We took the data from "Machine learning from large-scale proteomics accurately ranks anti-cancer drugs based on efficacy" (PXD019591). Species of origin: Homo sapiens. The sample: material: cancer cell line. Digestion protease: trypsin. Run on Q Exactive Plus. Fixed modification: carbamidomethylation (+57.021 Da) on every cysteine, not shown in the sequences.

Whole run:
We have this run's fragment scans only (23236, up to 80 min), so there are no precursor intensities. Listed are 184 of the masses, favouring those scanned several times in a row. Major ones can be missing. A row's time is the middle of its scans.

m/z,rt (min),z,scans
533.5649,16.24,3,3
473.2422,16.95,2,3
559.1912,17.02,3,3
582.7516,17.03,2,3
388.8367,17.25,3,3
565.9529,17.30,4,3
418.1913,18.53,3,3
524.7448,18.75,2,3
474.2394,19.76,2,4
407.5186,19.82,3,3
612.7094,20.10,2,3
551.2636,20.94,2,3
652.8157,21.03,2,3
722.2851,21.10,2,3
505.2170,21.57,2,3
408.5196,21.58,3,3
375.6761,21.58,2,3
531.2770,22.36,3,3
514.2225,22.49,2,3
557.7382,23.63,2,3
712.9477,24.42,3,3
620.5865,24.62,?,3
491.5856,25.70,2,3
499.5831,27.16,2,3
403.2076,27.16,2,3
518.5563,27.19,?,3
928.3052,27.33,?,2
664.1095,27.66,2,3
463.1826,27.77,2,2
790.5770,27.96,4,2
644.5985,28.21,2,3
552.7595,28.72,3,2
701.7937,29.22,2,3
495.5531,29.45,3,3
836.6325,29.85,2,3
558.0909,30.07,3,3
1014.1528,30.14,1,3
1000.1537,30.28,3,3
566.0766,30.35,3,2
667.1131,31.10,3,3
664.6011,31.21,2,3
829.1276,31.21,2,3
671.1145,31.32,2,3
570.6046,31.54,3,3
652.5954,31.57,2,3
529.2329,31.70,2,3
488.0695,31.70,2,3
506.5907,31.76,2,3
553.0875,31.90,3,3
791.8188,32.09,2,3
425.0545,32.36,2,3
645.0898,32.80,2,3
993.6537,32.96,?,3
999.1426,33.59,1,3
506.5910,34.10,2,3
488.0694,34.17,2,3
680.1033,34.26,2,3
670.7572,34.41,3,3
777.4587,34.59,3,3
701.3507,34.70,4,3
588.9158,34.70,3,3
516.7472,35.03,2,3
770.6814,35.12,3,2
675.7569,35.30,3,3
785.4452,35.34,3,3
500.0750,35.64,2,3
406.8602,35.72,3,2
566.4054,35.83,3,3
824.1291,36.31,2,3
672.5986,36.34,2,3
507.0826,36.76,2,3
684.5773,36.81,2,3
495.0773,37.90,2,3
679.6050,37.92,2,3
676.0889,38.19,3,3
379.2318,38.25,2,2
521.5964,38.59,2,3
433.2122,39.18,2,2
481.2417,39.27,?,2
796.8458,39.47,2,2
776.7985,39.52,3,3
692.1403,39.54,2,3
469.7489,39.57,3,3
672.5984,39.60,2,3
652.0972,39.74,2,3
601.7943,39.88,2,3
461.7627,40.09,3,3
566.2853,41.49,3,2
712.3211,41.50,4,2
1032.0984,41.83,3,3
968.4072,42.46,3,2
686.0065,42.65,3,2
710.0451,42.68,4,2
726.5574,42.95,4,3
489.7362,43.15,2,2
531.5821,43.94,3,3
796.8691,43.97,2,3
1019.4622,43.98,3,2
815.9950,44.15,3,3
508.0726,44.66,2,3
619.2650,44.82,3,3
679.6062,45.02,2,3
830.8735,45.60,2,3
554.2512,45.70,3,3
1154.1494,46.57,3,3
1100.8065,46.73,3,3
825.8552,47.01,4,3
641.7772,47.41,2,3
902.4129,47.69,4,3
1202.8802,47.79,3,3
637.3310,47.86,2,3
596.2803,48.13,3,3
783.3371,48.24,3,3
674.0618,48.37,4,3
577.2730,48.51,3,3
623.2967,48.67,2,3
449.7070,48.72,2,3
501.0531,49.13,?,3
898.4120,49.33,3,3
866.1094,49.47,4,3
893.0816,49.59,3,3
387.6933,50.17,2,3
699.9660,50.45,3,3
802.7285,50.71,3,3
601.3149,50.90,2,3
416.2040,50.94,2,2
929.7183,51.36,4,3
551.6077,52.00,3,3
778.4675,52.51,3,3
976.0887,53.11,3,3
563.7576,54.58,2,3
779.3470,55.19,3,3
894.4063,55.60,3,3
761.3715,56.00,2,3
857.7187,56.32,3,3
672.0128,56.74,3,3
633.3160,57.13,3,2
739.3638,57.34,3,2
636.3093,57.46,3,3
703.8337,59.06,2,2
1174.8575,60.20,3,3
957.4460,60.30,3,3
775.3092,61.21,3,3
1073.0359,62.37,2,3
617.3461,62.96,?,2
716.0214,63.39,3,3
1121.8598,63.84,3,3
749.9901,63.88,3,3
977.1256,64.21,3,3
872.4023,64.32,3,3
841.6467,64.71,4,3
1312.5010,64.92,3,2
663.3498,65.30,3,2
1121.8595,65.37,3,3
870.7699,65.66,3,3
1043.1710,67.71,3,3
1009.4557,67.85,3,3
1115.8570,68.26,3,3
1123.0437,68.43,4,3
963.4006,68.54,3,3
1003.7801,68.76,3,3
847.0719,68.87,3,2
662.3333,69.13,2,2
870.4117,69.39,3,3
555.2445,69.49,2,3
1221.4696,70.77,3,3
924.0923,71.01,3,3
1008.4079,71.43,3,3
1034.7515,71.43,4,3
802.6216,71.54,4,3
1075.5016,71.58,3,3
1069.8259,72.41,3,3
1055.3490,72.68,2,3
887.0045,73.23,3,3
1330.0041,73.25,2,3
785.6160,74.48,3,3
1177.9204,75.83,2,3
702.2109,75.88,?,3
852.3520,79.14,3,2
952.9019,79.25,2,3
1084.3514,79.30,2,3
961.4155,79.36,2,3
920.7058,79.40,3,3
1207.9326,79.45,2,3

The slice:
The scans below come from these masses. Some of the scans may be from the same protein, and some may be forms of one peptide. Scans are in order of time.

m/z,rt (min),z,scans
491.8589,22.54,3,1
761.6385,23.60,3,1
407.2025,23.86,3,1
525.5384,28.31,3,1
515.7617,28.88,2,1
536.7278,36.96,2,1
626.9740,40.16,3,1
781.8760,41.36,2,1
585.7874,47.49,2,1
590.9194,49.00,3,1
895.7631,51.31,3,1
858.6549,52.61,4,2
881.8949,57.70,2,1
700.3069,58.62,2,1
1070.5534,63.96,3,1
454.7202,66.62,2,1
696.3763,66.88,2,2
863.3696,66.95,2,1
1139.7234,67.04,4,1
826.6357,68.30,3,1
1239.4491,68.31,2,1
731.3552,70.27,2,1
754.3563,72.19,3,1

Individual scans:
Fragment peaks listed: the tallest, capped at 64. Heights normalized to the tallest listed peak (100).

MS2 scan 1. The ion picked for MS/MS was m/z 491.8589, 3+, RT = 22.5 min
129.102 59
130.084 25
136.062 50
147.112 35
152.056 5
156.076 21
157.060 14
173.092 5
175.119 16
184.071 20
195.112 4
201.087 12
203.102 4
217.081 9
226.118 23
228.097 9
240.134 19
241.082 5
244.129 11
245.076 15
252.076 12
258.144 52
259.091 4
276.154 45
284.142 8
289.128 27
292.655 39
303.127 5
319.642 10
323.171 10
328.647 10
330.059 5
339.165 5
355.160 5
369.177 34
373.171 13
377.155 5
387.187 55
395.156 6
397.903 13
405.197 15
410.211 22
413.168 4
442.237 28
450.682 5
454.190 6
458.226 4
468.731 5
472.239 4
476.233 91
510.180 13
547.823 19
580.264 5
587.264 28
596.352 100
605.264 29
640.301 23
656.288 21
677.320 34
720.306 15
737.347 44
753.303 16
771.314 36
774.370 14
Labelled peaks:
147.11  y1+
276.15  y2+
405.20  y3+
203.10  y3++
476.23  y4+
720.31  y6+
244.13  b2+
373.17  b3+
472.24  b4+
129.10  y1-H2O+
130.08  y1-NH3+
258.14  y2-H2O+
387.19  y3-H2O+
458.23  y4-H2O+
587.26  y5-H2O+
226.12  b2-H2O+
355.16  b3-H2O+
656.29  b6-H3PO4+
328.65  b6-H3PO4++
771.31  b7-H3PO4+
450.68  b8-H3PO4++
Plausible peptides: {"DKEVS[Phospho]DDEAEEK": "99%"}

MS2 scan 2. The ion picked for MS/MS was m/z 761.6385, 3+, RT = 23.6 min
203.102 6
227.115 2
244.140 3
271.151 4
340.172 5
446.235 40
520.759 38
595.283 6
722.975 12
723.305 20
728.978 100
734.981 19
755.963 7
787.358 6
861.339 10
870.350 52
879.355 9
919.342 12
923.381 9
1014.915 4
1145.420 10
Labelled peaks:
203.10  y2+
446.24  y4+
787.36  y7+
520.76  y9++
923.38  y15++
271.15  b2+
919.34  b14++
1014.92  y17-H3PO4++
340.17  b3-H3PO4+
1145.42  b9-H3PO4+
870.35  b14-H3PO4++
728.98  parent-H3PO4+++
755.96  parent-NH3+++
244.14  internal SR
595.28  internal PRPED
Plausible peptides: {"RNS[Phospho]CNQCNEPRPEDSRPS": "90%"}

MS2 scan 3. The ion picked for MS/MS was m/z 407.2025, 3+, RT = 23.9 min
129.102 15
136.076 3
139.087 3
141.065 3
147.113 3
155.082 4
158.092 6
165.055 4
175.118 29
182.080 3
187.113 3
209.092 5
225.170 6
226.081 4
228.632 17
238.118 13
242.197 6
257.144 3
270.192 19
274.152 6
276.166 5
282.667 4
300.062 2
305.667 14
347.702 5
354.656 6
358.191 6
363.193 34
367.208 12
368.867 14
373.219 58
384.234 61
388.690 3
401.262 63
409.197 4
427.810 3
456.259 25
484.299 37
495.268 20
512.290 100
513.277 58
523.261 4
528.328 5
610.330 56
Labelled peaks:
175.12  y1+
276.17  y2+
373.22  y3+
187.11  y3++
354.66  y6++
270.19  b2+
384.23  b3+
512.29  b4+
158.09  y1-NH3+
456.26  y4-H3PO4+
228.63  y4-H3PO4++
513.28  y5-H3PO4+
257.14  y5-H3PO4++
610.33  y6-H3PO4+
305.67  y6-H3PO4++
367.21  b3-NH3+
495.27  b4-NH3+
242.20  a2+
484.30  a4+
155.08  internal PG
Plausible peptides: {"RLNQPGT[Phospho]PTR": "99%"}

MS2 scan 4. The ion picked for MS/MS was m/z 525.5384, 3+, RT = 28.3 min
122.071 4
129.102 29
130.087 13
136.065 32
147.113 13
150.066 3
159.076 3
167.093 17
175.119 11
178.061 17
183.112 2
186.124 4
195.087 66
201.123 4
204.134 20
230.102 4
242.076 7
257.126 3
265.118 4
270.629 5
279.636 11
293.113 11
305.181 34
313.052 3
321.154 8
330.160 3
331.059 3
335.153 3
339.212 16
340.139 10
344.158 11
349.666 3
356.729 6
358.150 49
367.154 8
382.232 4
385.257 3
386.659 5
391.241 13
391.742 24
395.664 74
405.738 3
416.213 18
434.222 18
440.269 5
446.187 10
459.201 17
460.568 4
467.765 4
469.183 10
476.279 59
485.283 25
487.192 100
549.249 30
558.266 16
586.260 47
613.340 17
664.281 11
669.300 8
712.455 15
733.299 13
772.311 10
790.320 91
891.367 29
Labelled peaks:
147.11  y1+
204.13  y2+
305.18  y3+
434.22  y4+
549.25  y5+
664.28  y6+
195.09  b2+
358.15  b3+
487.19  b4+
586.26  b5+
344.16  b6++
129.10  y1-H2O+
130.09  y1-NH3+
186.12  y2-H2O+
416.21  y4-H2O+
733.30  y7-H3PO4+
367.15  y7-H3PO4++
790.32  y8-H3PO4+
395.66  y8-H3PO4++
891.37  y9-H3PO4+
446.19  y9-H3PO4++
340.14  b3-H2O+
469.18  b4-H2O+
669.30  b6-H2O+
335.15  b6-H2O++
167.09  a2+
459.20  a4+
558.27  a5+
159.08  internal TG
183.11  internal VT-H2O
201.12  internal VT
265.12  internal YE-CO
293.11  internal YE
Plausible peptides: {"GHYEVTGS[Phospho]DDETGK": "99%"}

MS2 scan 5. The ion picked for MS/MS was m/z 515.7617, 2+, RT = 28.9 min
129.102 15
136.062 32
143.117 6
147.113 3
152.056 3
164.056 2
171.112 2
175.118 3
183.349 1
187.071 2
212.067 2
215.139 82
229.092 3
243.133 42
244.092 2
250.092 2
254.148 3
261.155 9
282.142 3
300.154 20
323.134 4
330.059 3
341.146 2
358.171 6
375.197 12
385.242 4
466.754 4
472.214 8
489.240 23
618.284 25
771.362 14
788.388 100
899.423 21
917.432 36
Labelled peaks:
147.11  y1+
261.16  y2+
375.20  y3+
489.24  y4+
618.28  y5+
788.39  y7+
917.43  y8+
243.13  b2+
300.15  b3+
129.10  y1-H2O+
358.17  y3-NH3+
472.21  y4-NH3+
771.36  y7-NH3+
899.42  y8-H2O+
282.14  b3-H2O+
215.14  a2+
143.12  internal GL-CO
171.11  internal GL
187.07  internal EG
229.09  internal NN
244.09  internal EN
Plausible peptides: {"IEGLENNNK": "99%"}

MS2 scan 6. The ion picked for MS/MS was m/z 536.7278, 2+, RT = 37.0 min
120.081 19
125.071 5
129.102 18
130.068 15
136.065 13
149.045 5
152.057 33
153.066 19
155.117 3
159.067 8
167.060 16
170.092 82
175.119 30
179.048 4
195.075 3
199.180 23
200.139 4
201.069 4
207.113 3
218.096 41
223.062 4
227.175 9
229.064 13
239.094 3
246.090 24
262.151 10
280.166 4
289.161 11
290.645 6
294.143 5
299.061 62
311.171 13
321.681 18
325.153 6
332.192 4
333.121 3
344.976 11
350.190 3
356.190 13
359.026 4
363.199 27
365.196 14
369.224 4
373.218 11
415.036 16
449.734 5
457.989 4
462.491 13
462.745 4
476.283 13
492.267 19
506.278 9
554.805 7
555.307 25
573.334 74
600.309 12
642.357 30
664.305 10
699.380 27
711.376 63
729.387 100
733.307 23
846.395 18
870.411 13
Labelled peaks:
175.12  y1+
262.15  y2+
363.20  y3+
476.28  y4+
573.33  y5+
246.09  b2+
333.12  b3+
642.36  y6-H3PO4+
321.68  y6-H3PO4++
729.39  y7-H3PO4+
365.20  y7-H3PO4++
229.06  b2-NH3+
218.10  a2+
Plausible peptides: {"NMSS[Phospho]PLTSR": "99%"}

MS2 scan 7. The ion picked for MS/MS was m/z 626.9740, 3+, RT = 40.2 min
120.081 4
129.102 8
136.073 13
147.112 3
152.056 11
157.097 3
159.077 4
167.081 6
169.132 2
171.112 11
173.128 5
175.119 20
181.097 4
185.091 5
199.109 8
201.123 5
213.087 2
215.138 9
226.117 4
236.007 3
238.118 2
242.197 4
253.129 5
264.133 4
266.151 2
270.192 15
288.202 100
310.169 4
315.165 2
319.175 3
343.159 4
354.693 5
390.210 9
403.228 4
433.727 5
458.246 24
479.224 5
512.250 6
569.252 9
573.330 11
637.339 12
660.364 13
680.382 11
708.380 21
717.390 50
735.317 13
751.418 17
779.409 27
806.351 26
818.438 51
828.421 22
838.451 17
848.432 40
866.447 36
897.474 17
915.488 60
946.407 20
Labelled peaks:
175.12  y1+
288.20  y2+
403.23  y3+
573.33  y5+
660.36  y6+
717.39  y7+
818.44  y8+
915.49  y9+
458.25  y9++
270.19  b2+
735.32  b7+
806.35  b8+
897.47  y9-H2O+
637.34  b7-H3PO4+
319.18  b7-H3PO4++
708.38  b8-H3PO4+
354.69  b8-H3PO4++
779.41  b9-H3PO4+
390.21  b9-H3PO4++
866.45  b10-H3PO4+
946.41  b10-H2O+
433.73  b10-H3PO4++
242.20  a2+
157.10  internal SP-CO
159.08  internal AS
167.08  internal SP-H2O
171.11  internal AV
181.10  internal PT-H2O
185.09  internal SP
199.11  internal PT
315.17  internal GSAV
343.16  internal SPTG
Plausible peptides: {"RLPS[Phospho]GSGAASPTGSAVDIR": "55%", "RLPSGS[Phospho]GAASPTGSAVDIR": "45%"}
These differ only in where the modification sits.

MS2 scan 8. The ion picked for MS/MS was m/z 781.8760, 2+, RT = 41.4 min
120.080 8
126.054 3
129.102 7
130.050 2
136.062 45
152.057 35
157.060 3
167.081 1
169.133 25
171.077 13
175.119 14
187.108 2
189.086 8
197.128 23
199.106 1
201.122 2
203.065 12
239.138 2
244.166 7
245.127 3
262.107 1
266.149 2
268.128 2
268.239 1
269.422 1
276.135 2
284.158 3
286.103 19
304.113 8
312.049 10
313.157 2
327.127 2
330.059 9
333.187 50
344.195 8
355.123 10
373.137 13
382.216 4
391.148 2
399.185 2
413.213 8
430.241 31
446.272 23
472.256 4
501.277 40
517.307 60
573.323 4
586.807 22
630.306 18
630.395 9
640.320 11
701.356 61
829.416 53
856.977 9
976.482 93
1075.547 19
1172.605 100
Labelled peaks:
175.12  y1+
333.19  y3+
430.24  y4+
501.28  y5+
701.36  y7+
829.42  y8+
976.48  y9+
1075.55  y10+
1172.61  y11+
586.81  y11++
203.07  b2+
304.11  b3+
391.15  b4+
413.21  y4-NH3+
286.10  b3-H2O+
373.14  b4-H2O+
169.13  internal PV-CO
171.08  internal TS-H2O
189.09  internal TS
197.13  internal PV
266.15  internal SPV-H2O
276.14  internal FQ
284.16  internal SPV
344.20  internal PVF
472.26  internal PVFQ
120.08  imm. F
Plausible peptides: {"SDTSPVFQAEAPSAR": "99%"}

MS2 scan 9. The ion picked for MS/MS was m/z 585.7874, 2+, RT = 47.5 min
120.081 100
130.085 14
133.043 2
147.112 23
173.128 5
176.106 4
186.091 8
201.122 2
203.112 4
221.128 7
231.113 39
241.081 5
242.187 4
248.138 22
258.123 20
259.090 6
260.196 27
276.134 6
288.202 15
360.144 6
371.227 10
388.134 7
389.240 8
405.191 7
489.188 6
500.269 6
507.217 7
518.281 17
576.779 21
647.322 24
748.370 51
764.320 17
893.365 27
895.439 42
Labelled peaks:
147.11  y1+
260.20  y2+
389.24  y3+
518.28  y4+
647.32  y5+
748.37  y6+
895.44  y7+
276.13  b2+
130.09  y1-NH3+
242.19  y2-H2O+
371.23  y3-H2O+
500.27  y4-H2O+
258.12  b2-H2O+
405.19  b3-H2O+
507.22  b4-NH3+
764.32  b6-H2O+
893.37  b7-H2O+
248.14  a2+
576.78  parent-H2O++
241.08  internal EE-H2O
259.09  internal EE
388.13  internal EEE
120.08  imm. F
Plausible peptides: {"QFFTEEELK": "99%"}

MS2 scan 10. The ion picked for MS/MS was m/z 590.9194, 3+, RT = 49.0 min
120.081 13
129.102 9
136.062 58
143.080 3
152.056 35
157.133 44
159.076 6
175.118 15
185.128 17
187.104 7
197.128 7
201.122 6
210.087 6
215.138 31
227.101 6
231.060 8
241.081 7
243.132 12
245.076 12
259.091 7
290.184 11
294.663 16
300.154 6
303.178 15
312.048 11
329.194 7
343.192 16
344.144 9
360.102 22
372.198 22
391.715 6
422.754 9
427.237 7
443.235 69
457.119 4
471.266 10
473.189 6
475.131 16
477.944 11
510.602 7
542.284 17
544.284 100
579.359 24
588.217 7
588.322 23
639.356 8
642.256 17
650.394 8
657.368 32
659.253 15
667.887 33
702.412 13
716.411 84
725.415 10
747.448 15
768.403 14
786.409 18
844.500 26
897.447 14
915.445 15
Labelled peaks:
175.12  y1+
303.18  y2+
642.26  y5+
185.13  b2+
300.15  b3+
659.25  b6+
372.20  y3-H3PO4+
443.24  y4-H3PO4+
544.28  y5-H3PO4+
657.37  y6-H3PO4+
786.41  y7-H3PO4+
915.45  y8-H3PO4+
157.13  a2+
344.14  internal LDD
360.10  internal DDE
473.19  internal LDDE
475.13  internal DDED
Plausible peptides: {"ALDDEDVEELTAS[Phospho]QR": "99%"}

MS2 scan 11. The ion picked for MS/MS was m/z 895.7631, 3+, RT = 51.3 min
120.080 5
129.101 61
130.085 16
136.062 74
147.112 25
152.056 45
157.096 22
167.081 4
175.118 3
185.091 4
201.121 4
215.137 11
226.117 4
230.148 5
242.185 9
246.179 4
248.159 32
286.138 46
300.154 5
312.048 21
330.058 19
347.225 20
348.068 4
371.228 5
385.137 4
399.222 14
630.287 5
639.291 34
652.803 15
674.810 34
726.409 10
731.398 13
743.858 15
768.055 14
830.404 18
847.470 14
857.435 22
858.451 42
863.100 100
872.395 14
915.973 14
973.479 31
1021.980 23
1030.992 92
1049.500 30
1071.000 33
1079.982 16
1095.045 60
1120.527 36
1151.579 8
Labelled peaks:
147.11  y1+
248.16  y2+
347.23  y3+
731.40  y8+
1079.98  y20++
157.10  b2+
286.14  b3+
399.22  b4+
872.40  b8+
652.80  b11++
130.09  y1-NH3+
230.15  y2-H2O+
215.14  y4-NH3++
858.45  y17-H3PO4++
915.97  y18-H3PO4++
973.48  y19-H3PO4++
1030.99  y20-H3PO4++
1095.05  y21-H3PO4++
1151.58  y22-H3PO4++
743.86  b13-H3PO4++
129.10  a2+
371.23  a4+
863.10  parent-H3PO4+++
201.12  internal VT
242.19  internal LK
300.15  internal GEL
120.08  imm. F
Plausible peptides: {"VGELKDDDFERIS[Phospho]ELGAGNGGVVTK": "99%"}

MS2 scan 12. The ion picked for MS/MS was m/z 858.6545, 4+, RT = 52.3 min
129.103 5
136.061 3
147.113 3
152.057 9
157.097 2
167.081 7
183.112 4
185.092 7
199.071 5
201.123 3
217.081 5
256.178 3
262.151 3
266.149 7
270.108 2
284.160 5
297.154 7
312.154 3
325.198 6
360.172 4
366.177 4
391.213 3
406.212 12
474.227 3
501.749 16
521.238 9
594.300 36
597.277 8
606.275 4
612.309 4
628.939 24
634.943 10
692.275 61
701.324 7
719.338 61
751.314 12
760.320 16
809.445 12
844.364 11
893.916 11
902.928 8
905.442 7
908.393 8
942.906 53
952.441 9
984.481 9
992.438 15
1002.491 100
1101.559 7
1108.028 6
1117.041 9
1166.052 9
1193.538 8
Labelled peaks: -
Plausible peptides: unassigned

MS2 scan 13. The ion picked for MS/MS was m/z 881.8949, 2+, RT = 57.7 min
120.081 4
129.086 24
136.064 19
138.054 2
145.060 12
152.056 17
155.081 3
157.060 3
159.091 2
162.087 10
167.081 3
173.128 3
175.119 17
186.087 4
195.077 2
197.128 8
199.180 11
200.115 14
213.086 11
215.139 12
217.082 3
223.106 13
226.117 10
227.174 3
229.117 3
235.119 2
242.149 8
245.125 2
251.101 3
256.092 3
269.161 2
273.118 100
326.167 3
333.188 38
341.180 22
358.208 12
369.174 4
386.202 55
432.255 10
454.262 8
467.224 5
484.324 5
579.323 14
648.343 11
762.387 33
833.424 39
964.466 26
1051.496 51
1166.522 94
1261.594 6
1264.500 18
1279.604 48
Labelled peaks:
175.12  y1+
333.19  y3+
432.26  y4+
579.32  y5+
1264.50  y11+
145.06  b2+
273.12  b3+
386.20  b4+
648.34  y6-H3PO4+
762.39  y7-H3PO4+
833.42  y8-H3PO4+
964.47  y9-H3PO4+
1051.50  y10-H3PO4+
1166.52  y11-H3PO4+
1279.60  y12-H3PO4+
256.09  b3-NH3+
369.17  b4-NH3+
245.13  a3+
358.21  a4+
186.09  internal GQ
199.18  internal LI-CO
227.17  internal LI
229.12  internal ID
242.15  internal QL
120.08  imm. F
Plausible peptides: {"SGQLIDSMANS[Phospho]FVGTR": "99%"}

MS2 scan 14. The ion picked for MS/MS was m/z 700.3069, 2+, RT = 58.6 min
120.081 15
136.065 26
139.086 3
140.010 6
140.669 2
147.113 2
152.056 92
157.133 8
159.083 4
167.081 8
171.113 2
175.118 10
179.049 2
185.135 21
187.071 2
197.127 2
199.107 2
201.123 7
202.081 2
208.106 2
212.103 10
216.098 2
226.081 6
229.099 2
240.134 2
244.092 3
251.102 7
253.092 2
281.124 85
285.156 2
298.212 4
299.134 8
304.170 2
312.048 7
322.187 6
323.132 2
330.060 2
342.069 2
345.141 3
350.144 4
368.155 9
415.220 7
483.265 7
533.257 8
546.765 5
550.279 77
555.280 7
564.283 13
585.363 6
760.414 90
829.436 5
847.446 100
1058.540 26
Labelled peaks:
175.12  y1+
322.19  y2+
550.28  y4+
760.41  y6+
847.45  y7+
1058.54  y9+
342.07  b3+
533.26  y4-NH3+
829.44  y7-H2O+
415.22  y7-H2O++
564.28  y10-H3PO4++
244.09  b3-H3PO4+
202.08  internal NS
212.10  internal PN
229.10  internal PM
281.12  internal PNS-H2O
299.13  internal PNS
120.08  imm. F
Plausible peptides: {"SSS[Phospho]PNSPLPMFR": "95%"}

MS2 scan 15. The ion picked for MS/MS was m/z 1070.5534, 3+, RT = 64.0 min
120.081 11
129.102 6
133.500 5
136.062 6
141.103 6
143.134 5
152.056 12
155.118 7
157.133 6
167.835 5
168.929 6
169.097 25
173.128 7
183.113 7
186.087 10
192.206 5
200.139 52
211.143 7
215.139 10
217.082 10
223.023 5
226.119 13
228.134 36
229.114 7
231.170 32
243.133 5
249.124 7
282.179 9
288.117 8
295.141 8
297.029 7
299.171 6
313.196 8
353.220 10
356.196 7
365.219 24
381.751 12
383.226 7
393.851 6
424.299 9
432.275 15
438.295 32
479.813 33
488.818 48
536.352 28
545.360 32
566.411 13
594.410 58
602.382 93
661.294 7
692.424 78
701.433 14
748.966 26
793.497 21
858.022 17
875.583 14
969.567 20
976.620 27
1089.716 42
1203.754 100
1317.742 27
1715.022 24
Labelled peaks:
231.17  y2+
594.41  b5+
381.75  b7++
875.58  b8+
438.30  b8++
488.82  b9++
1089.72  b10+
545.36  b10++
1203.75  b11+
602.38  b11++
701.43  b13++
793.50  b15++
1715.02  b16+
858.02  b16++
479.81  b9-H2O++
536.35  b10-H2O++
692.42  b13-H2O++
748.97  b14-H2O++
969.57  b19-H3PO4++
566.41  a5+
141.10  internal PA-CO
169.10  internal PA
186.09  internal AN
200.14  internal IN-CO
211.14  internal LP
215.14  internal LT
217.08  internal SE
228.13  internal IN
282.18  internal LPA
288.12  internal ASE
299.17  internal ANL
383.23  internal PALT
Plausible peptides: {"RKPVLPALTINPTIAEGPS[Phospho]PTSEGASEANLV": "80%", "anything else": "20%"}

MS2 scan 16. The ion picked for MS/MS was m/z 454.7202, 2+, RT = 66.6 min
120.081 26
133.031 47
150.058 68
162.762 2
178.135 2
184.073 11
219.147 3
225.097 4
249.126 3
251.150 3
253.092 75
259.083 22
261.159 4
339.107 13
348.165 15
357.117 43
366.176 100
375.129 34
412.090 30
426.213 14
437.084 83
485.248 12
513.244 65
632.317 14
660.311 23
Labelled peaks:
150.06  y1+
249.13  y2+
253.09  b2+
366.18  b3+
513.24  b4+
660.31  b5+
348.17  b3-H2O+
225.10  a2+
485.25  a4+
632.32  a5+
251.15  internal HL
261.16  internal LF
120.08  imm. F
Plausible peptides: {"DHLFFVM": "98%"}

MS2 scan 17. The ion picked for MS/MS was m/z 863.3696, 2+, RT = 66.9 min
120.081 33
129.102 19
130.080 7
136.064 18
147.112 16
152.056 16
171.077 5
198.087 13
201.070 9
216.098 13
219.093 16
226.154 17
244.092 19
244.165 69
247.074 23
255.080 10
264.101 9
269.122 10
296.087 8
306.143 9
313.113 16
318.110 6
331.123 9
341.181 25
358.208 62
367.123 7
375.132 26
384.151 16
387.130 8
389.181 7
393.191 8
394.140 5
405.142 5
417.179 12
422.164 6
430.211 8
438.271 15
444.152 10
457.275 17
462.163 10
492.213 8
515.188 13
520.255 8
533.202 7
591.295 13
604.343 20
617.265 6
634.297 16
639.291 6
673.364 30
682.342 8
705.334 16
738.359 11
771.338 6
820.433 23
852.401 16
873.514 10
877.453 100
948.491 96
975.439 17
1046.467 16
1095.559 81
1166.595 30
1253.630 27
Labelled peaks:
147.11  y1+
244.17  y2+
358.21  y3+
457.28  y4+
604.34  y5+
771.34  y6+
975.44  y8+
1046.47  y9+
247.07  b2+
375.13  b3+
462.16  b4+
533.20  b5+
129.10  y1-H2O+
226.15  y2-H2O+
341.18  y3-NH3+
673.36  y6-H3PO4+
820.43  y7-H3PO4+
877.45  y8-H3PO4+
948.49  y9-H3PO4+
1095.56  y10-H3PO4+
1166.60  y11-H3PO4+
1253.63  y12-H3PO4+
444.15  b4-H2O+
515.19  b5-H2O+
198.09  internal QS-H2O
216.10  internal QS
244.09  internal DQ
306.14  internal SAF
313.11  internal DQS-H2O
331.12  internal DQS
120.08  imm. F
Plausible peptides: {"MDQSAFAGFS[Phospho]FVNPK": "99%"}

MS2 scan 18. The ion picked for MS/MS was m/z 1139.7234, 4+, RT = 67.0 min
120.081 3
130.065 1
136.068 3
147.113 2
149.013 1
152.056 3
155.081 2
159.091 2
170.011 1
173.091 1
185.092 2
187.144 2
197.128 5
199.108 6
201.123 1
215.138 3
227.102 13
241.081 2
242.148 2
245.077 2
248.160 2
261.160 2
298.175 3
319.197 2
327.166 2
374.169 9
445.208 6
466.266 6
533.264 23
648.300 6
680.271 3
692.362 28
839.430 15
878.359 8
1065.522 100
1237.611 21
Labelled peaks:
147.11  y1+
248.16  y2+
319.20  y3+
466.27  y4+
692.36  y6+
839.43  y7+
1065.52  y9+
533.26  y9++
1237.61  y11+
878.36  b8+
155.08  internal TA-H2O
173.09  internal TA
187.14  internal TL-CO
197.13  internal TL-H2O
199.11  internal PT
215.14  internal TL
227.10  internal PE
242.15  internal IQ
245.08  internal DE
374.17  internal PEF
445.21  internal APEF
120.08  imm. F
159.09  imm. W
Plausible peptides: {"DDPPTHSQPDS[Phospho]DDEAEEIQWSDDENTATLTAPEFPEFATK": "20%", "DDPPTHSQPDSDDEAEEIQWS[Phospho]DDENTATLTAPEFPEFATK": "20%", "DDPPTHSQPDSDDEAEEIQWSDDENT[Phospho]ATLTAPEFPEFATK": "10%", "DDPPTHSQPDSDDEAEEIQWSDDENTAT[Phospho]LTAPEFPEFATK": "5%", "anything else": "45%"}
These differ only in where the modification sits.

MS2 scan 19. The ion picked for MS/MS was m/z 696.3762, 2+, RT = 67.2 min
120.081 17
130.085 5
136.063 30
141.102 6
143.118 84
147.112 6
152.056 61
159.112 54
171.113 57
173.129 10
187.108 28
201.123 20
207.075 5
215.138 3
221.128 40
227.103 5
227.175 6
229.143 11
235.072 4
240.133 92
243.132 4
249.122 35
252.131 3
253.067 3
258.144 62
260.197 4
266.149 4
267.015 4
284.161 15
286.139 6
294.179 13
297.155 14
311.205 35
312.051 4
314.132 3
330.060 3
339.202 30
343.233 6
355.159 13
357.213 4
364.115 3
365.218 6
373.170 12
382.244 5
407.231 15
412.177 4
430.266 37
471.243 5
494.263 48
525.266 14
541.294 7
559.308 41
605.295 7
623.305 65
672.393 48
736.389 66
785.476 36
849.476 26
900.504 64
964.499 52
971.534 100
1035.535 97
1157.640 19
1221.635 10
Labelled peaks:
147.11  y1+
260.20  y2+
407.23  y3+
494.26  y4+
623.31  y5+
736.39  y6+
849.48  y7+
964.50  y8+
1035.54  y9+
1221.64  y11+
171.11  b2+
258.14  b3+
357.21  b4+
130.09  y1-NH3+
343.23  y3-CH4SO+
430.27  y4-CH4SO+
559.31  y5-CH4SO+
605.30  y5-H2O+
672.39  y6-CH4SO+
785.48  y7-CH4SO+
900.50  y8-CH4SO+
971.53  y9-CH4SO+
1157.64  y11-CH4SO+
240.13  b3-H2O+
339.20  b4-H2O+
525.27  b6-H2O+
143.12  a2+
159.11  internal SV-CO
173.13  internal LS-CO
187.11  internal SV
201.12  internal LS
215.14  internal IE-CO
227.18  internal LI
235.07  internal SM[Oxidation]
243.13  internal IE
286.14  internal VAD
364.12  internal ESM[Oxidation]
373.17  internal SVAD
471.24  internal DLIE
Plausible peptides: {"GLSVADLIESM[Oxidation]LK": "99%"}

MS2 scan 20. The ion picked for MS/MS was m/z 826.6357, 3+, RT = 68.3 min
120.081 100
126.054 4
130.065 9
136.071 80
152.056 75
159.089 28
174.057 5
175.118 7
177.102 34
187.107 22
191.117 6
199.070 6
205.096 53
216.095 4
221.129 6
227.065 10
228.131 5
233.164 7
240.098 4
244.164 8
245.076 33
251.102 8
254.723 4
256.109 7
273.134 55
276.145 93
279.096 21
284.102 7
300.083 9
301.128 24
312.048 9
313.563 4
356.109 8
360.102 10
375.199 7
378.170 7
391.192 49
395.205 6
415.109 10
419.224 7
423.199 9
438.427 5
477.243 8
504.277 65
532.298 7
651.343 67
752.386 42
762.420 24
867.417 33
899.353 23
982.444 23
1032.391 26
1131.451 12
Labelled peaks:
391.19  y3+
504.28  y4+
651.34  y5+
752.39  y6+
867.42  y7+
982.44  y8+
301.13  b2+
284.10  b2-NH3+
273.13  a2+
227.07  internal ED-H2O
245.08  internal ED
251.10  internal YD-CO
279.10  internal YD
360.10  internal DED
120.08  imm. F
159.09  imm. W
Plausible peptides: {"NWEDEDFYDS[Phospho]DDDTFLDRT": "65%", "NWEDEDFY[Phospho]DSDDDTFLDRT": "25%"}
These differ only in where the modification sits.

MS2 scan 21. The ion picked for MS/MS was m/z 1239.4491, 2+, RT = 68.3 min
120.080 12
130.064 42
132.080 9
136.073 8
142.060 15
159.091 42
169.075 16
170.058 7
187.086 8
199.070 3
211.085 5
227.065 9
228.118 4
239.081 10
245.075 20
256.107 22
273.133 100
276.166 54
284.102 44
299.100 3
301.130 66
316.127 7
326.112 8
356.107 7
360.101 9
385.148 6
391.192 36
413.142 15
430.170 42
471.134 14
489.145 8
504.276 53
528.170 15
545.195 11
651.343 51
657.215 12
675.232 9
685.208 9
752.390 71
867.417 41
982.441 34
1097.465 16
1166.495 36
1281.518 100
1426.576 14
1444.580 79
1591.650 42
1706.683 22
Labelled peaks:
276.17  y2+
391.19  y3+
504.28  y4+
651.34  y5+
752.39  y6+
867.42  y7+
982.44  y8+
1097.47  y9+
301.13  b2+
430.17  b3+
545.20  b4+
1166.50  y10-H3PO4+
1281.52  y11-H3PO4+
1444.58  y12-H3PO4+
1591.65  y13-H3PO4+
1706.68  y14-H3PO4+
284.10  b2-NH3+
413.14  b3-NH3+
528.17  b4-NH3+
657.22  b5-NH3+
273.13  a2+
227.07  internal ED-H2O
245.08  internal ED
316.13  internal WE
360.10  internal DED
489.15  internal EDED
120.08  imm. F
136.07  imm. Y
159.09  imm. W
Plausible peptides: {"NWEDEDFYDS[Phospho]DDDTFLDRT": "99%"}

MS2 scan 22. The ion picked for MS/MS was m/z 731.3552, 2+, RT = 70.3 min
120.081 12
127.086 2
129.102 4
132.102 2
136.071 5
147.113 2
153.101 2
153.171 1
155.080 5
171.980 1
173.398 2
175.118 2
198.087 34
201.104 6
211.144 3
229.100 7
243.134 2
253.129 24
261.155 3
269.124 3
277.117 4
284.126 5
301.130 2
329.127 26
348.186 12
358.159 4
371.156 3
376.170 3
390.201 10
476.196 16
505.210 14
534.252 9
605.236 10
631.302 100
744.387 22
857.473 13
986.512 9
Labelled peaks:
147.11  y1+
261.16  y2+
348.19  y3+
534.25  y5+
631.30  y6+
744.39  y7+
857.47  y8+
986.51  y9+
198.09  b2+
329.13  b3+
476.20  b4+
605.24  b5+
129.10  y1-H2O+
301.13  a3+
127.09  internal PG-CO
155.08  internal PG
201.10  internal PM-CO
211.14  internal LP
229.10  internal PM
243.13  internal EL
277.12  internal FE
371.16  internal PGES
376.17  internal PMF
390.20  internal FEL
505.21  internal PMFE
120.08  imm. F
Plausible peptides: {"[Carbamyl]-GPMFELLPGESNK": "90%"}

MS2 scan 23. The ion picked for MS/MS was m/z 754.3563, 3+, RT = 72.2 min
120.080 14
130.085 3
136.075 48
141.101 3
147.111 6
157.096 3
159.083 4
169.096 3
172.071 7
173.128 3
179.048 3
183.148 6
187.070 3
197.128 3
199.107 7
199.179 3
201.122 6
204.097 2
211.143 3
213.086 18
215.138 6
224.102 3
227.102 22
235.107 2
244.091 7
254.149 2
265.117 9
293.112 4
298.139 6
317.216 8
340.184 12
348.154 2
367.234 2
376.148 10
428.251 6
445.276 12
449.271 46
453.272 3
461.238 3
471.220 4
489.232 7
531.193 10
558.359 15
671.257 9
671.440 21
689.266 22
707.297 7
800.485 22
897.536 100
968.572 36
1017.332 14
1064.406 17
Labelled peaks:
147.11  y1+
317.22  y3+
445.28  y4+
558.36  y5+
671.44  y6+
800.49  y7+
897.54  y8+
449.27  y8++
968.57  y9+
1017.33  b9+
130.09  y1-NH3+
428.25  y4-NH3+
141.10  internal AP-CO
169.10  internal AP
199.11  internal PE-CO
213.09  internal PD
227.10  internal PE
298.14  internal APE
340.18  internal PEI
376.15  internal PDY
489.23  internal PDYI
120.08  imm. F
136.08  imm. Y
Plausible peptides: {"ASTFCGT[Phospho]PDYIAPEILQGLK": "65%", "AS[Phospho]TFCGTPDYIAPEILQGLK": "15%", "AST[Phospho]FCGTPDYIAPEILQGLK": "5%", "anything else": "15%"}
These differ only in where the modification sits.

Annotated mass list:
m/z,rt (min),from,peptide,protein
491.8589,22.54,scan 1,DKEVS[Phospho]DDEAEEK,HSP90AA1
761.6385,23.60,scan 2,RNS[Phospho]CNQCNEPRPEDSRPS,TAF15
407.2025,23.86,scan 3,RLNQPGT[Phospho]PTR,MAP2K2
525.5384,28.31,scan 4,GHYEVTGS[Phospho]DDETGK,AHNAK
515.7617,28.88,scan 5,IEGLENNNK,PPP1R7
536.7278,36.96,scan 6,NMSS[Phospho]PLTSR,DENND4A
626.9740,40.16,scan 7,RLPS[Phospho]GSGAASPTGSAVDIR (site uncertain),AHNAK
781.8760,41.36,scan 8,SDTSPVFQAEAPSAR,PABIR1
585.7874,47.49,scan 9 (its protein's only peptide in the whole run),QFFTEEELK,NUCB2 (rests on one peptide)
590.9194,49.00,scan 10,ALDDEDVEELTAS[Phospho]QR,MCM2
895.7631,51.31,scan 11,VGELKDDDFERIS[Phospho]ELGAGNGGVVTK,MAP2K2
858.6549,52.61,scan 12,unlabelled,-
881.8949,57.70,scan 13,SGQLIDSMANS[Phospho]FVGTR,MAP2K2 (or a close relative)
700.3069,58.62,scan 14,SSS[Phospho]PNSPLPMFR,DENND4A
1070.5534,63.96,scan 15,RKPVLPALTINPTIAEGPS[Phospho]PTSEGASEANLV (uncertain),"MAP2K2, if the peptide is right"
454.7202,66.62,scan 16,DHLFFVM,PRKCD
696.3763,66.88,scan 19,GLSVADLIESM[Oxidation]LK,LDHB
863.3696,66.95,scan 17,MDQSAFAGFS[Phospho]FVNPK,PRKCD
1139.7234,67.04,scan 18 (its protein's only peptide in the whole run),DDPPTHSQPDS[Phospho]DDEAEEIQWSDDENTATLTAPEFPEFATK (only a guess),"CDC123, if the peptide is right (rests on one peptide)"
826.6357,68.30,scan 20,NWEDEDFYDS[Phospho]DDDTFLDRT (site uncertain),SLC4A1AP
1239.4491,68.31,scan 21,NWEDEDFYDS[Phospho]DDDTFLDRT,SLC4A1AP
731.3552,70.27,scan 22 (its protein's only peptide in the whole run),[Carbamyl]-GPMFELLPGESNK,SRGN (rests on one peptide)
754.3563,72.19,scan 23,ASTFCGT[Phospho]PDYIAPEILQGLK (site uncertain),PRKCD

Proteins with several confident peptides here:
- Scans 3, 11 and 13: 3 peptides of Dual specificity mitogen-activated protein kinase kinase 2 (MAP2K2, P36507). These scans cover residues 64-88, 216-231 and 388-397 of its 400 residues. 1 of the peptides could also come from a close relative. Scan 15 may belong here too.
- Scans 4 and 7: 2 peptides of Neuroblast differentiation-associated protein AHNAK (AHNAK, Q09666). These scans cover residues 207-225 and 5834-5847 of its 5890 residues.
- Scans 6 and 14: 2 peptides of C-myc promoter-binding protein (DENND4A, Q7Z401). These scans cover residues 726-737 and 1214-1222 of its 1863 residues.
- Scans 16, 17 and 23: 3 peptides of Protein kinase C delta type (PRKCD, Q05655). These scans cover residues 421-427, 505-524 and 655-669 of its 676 residues.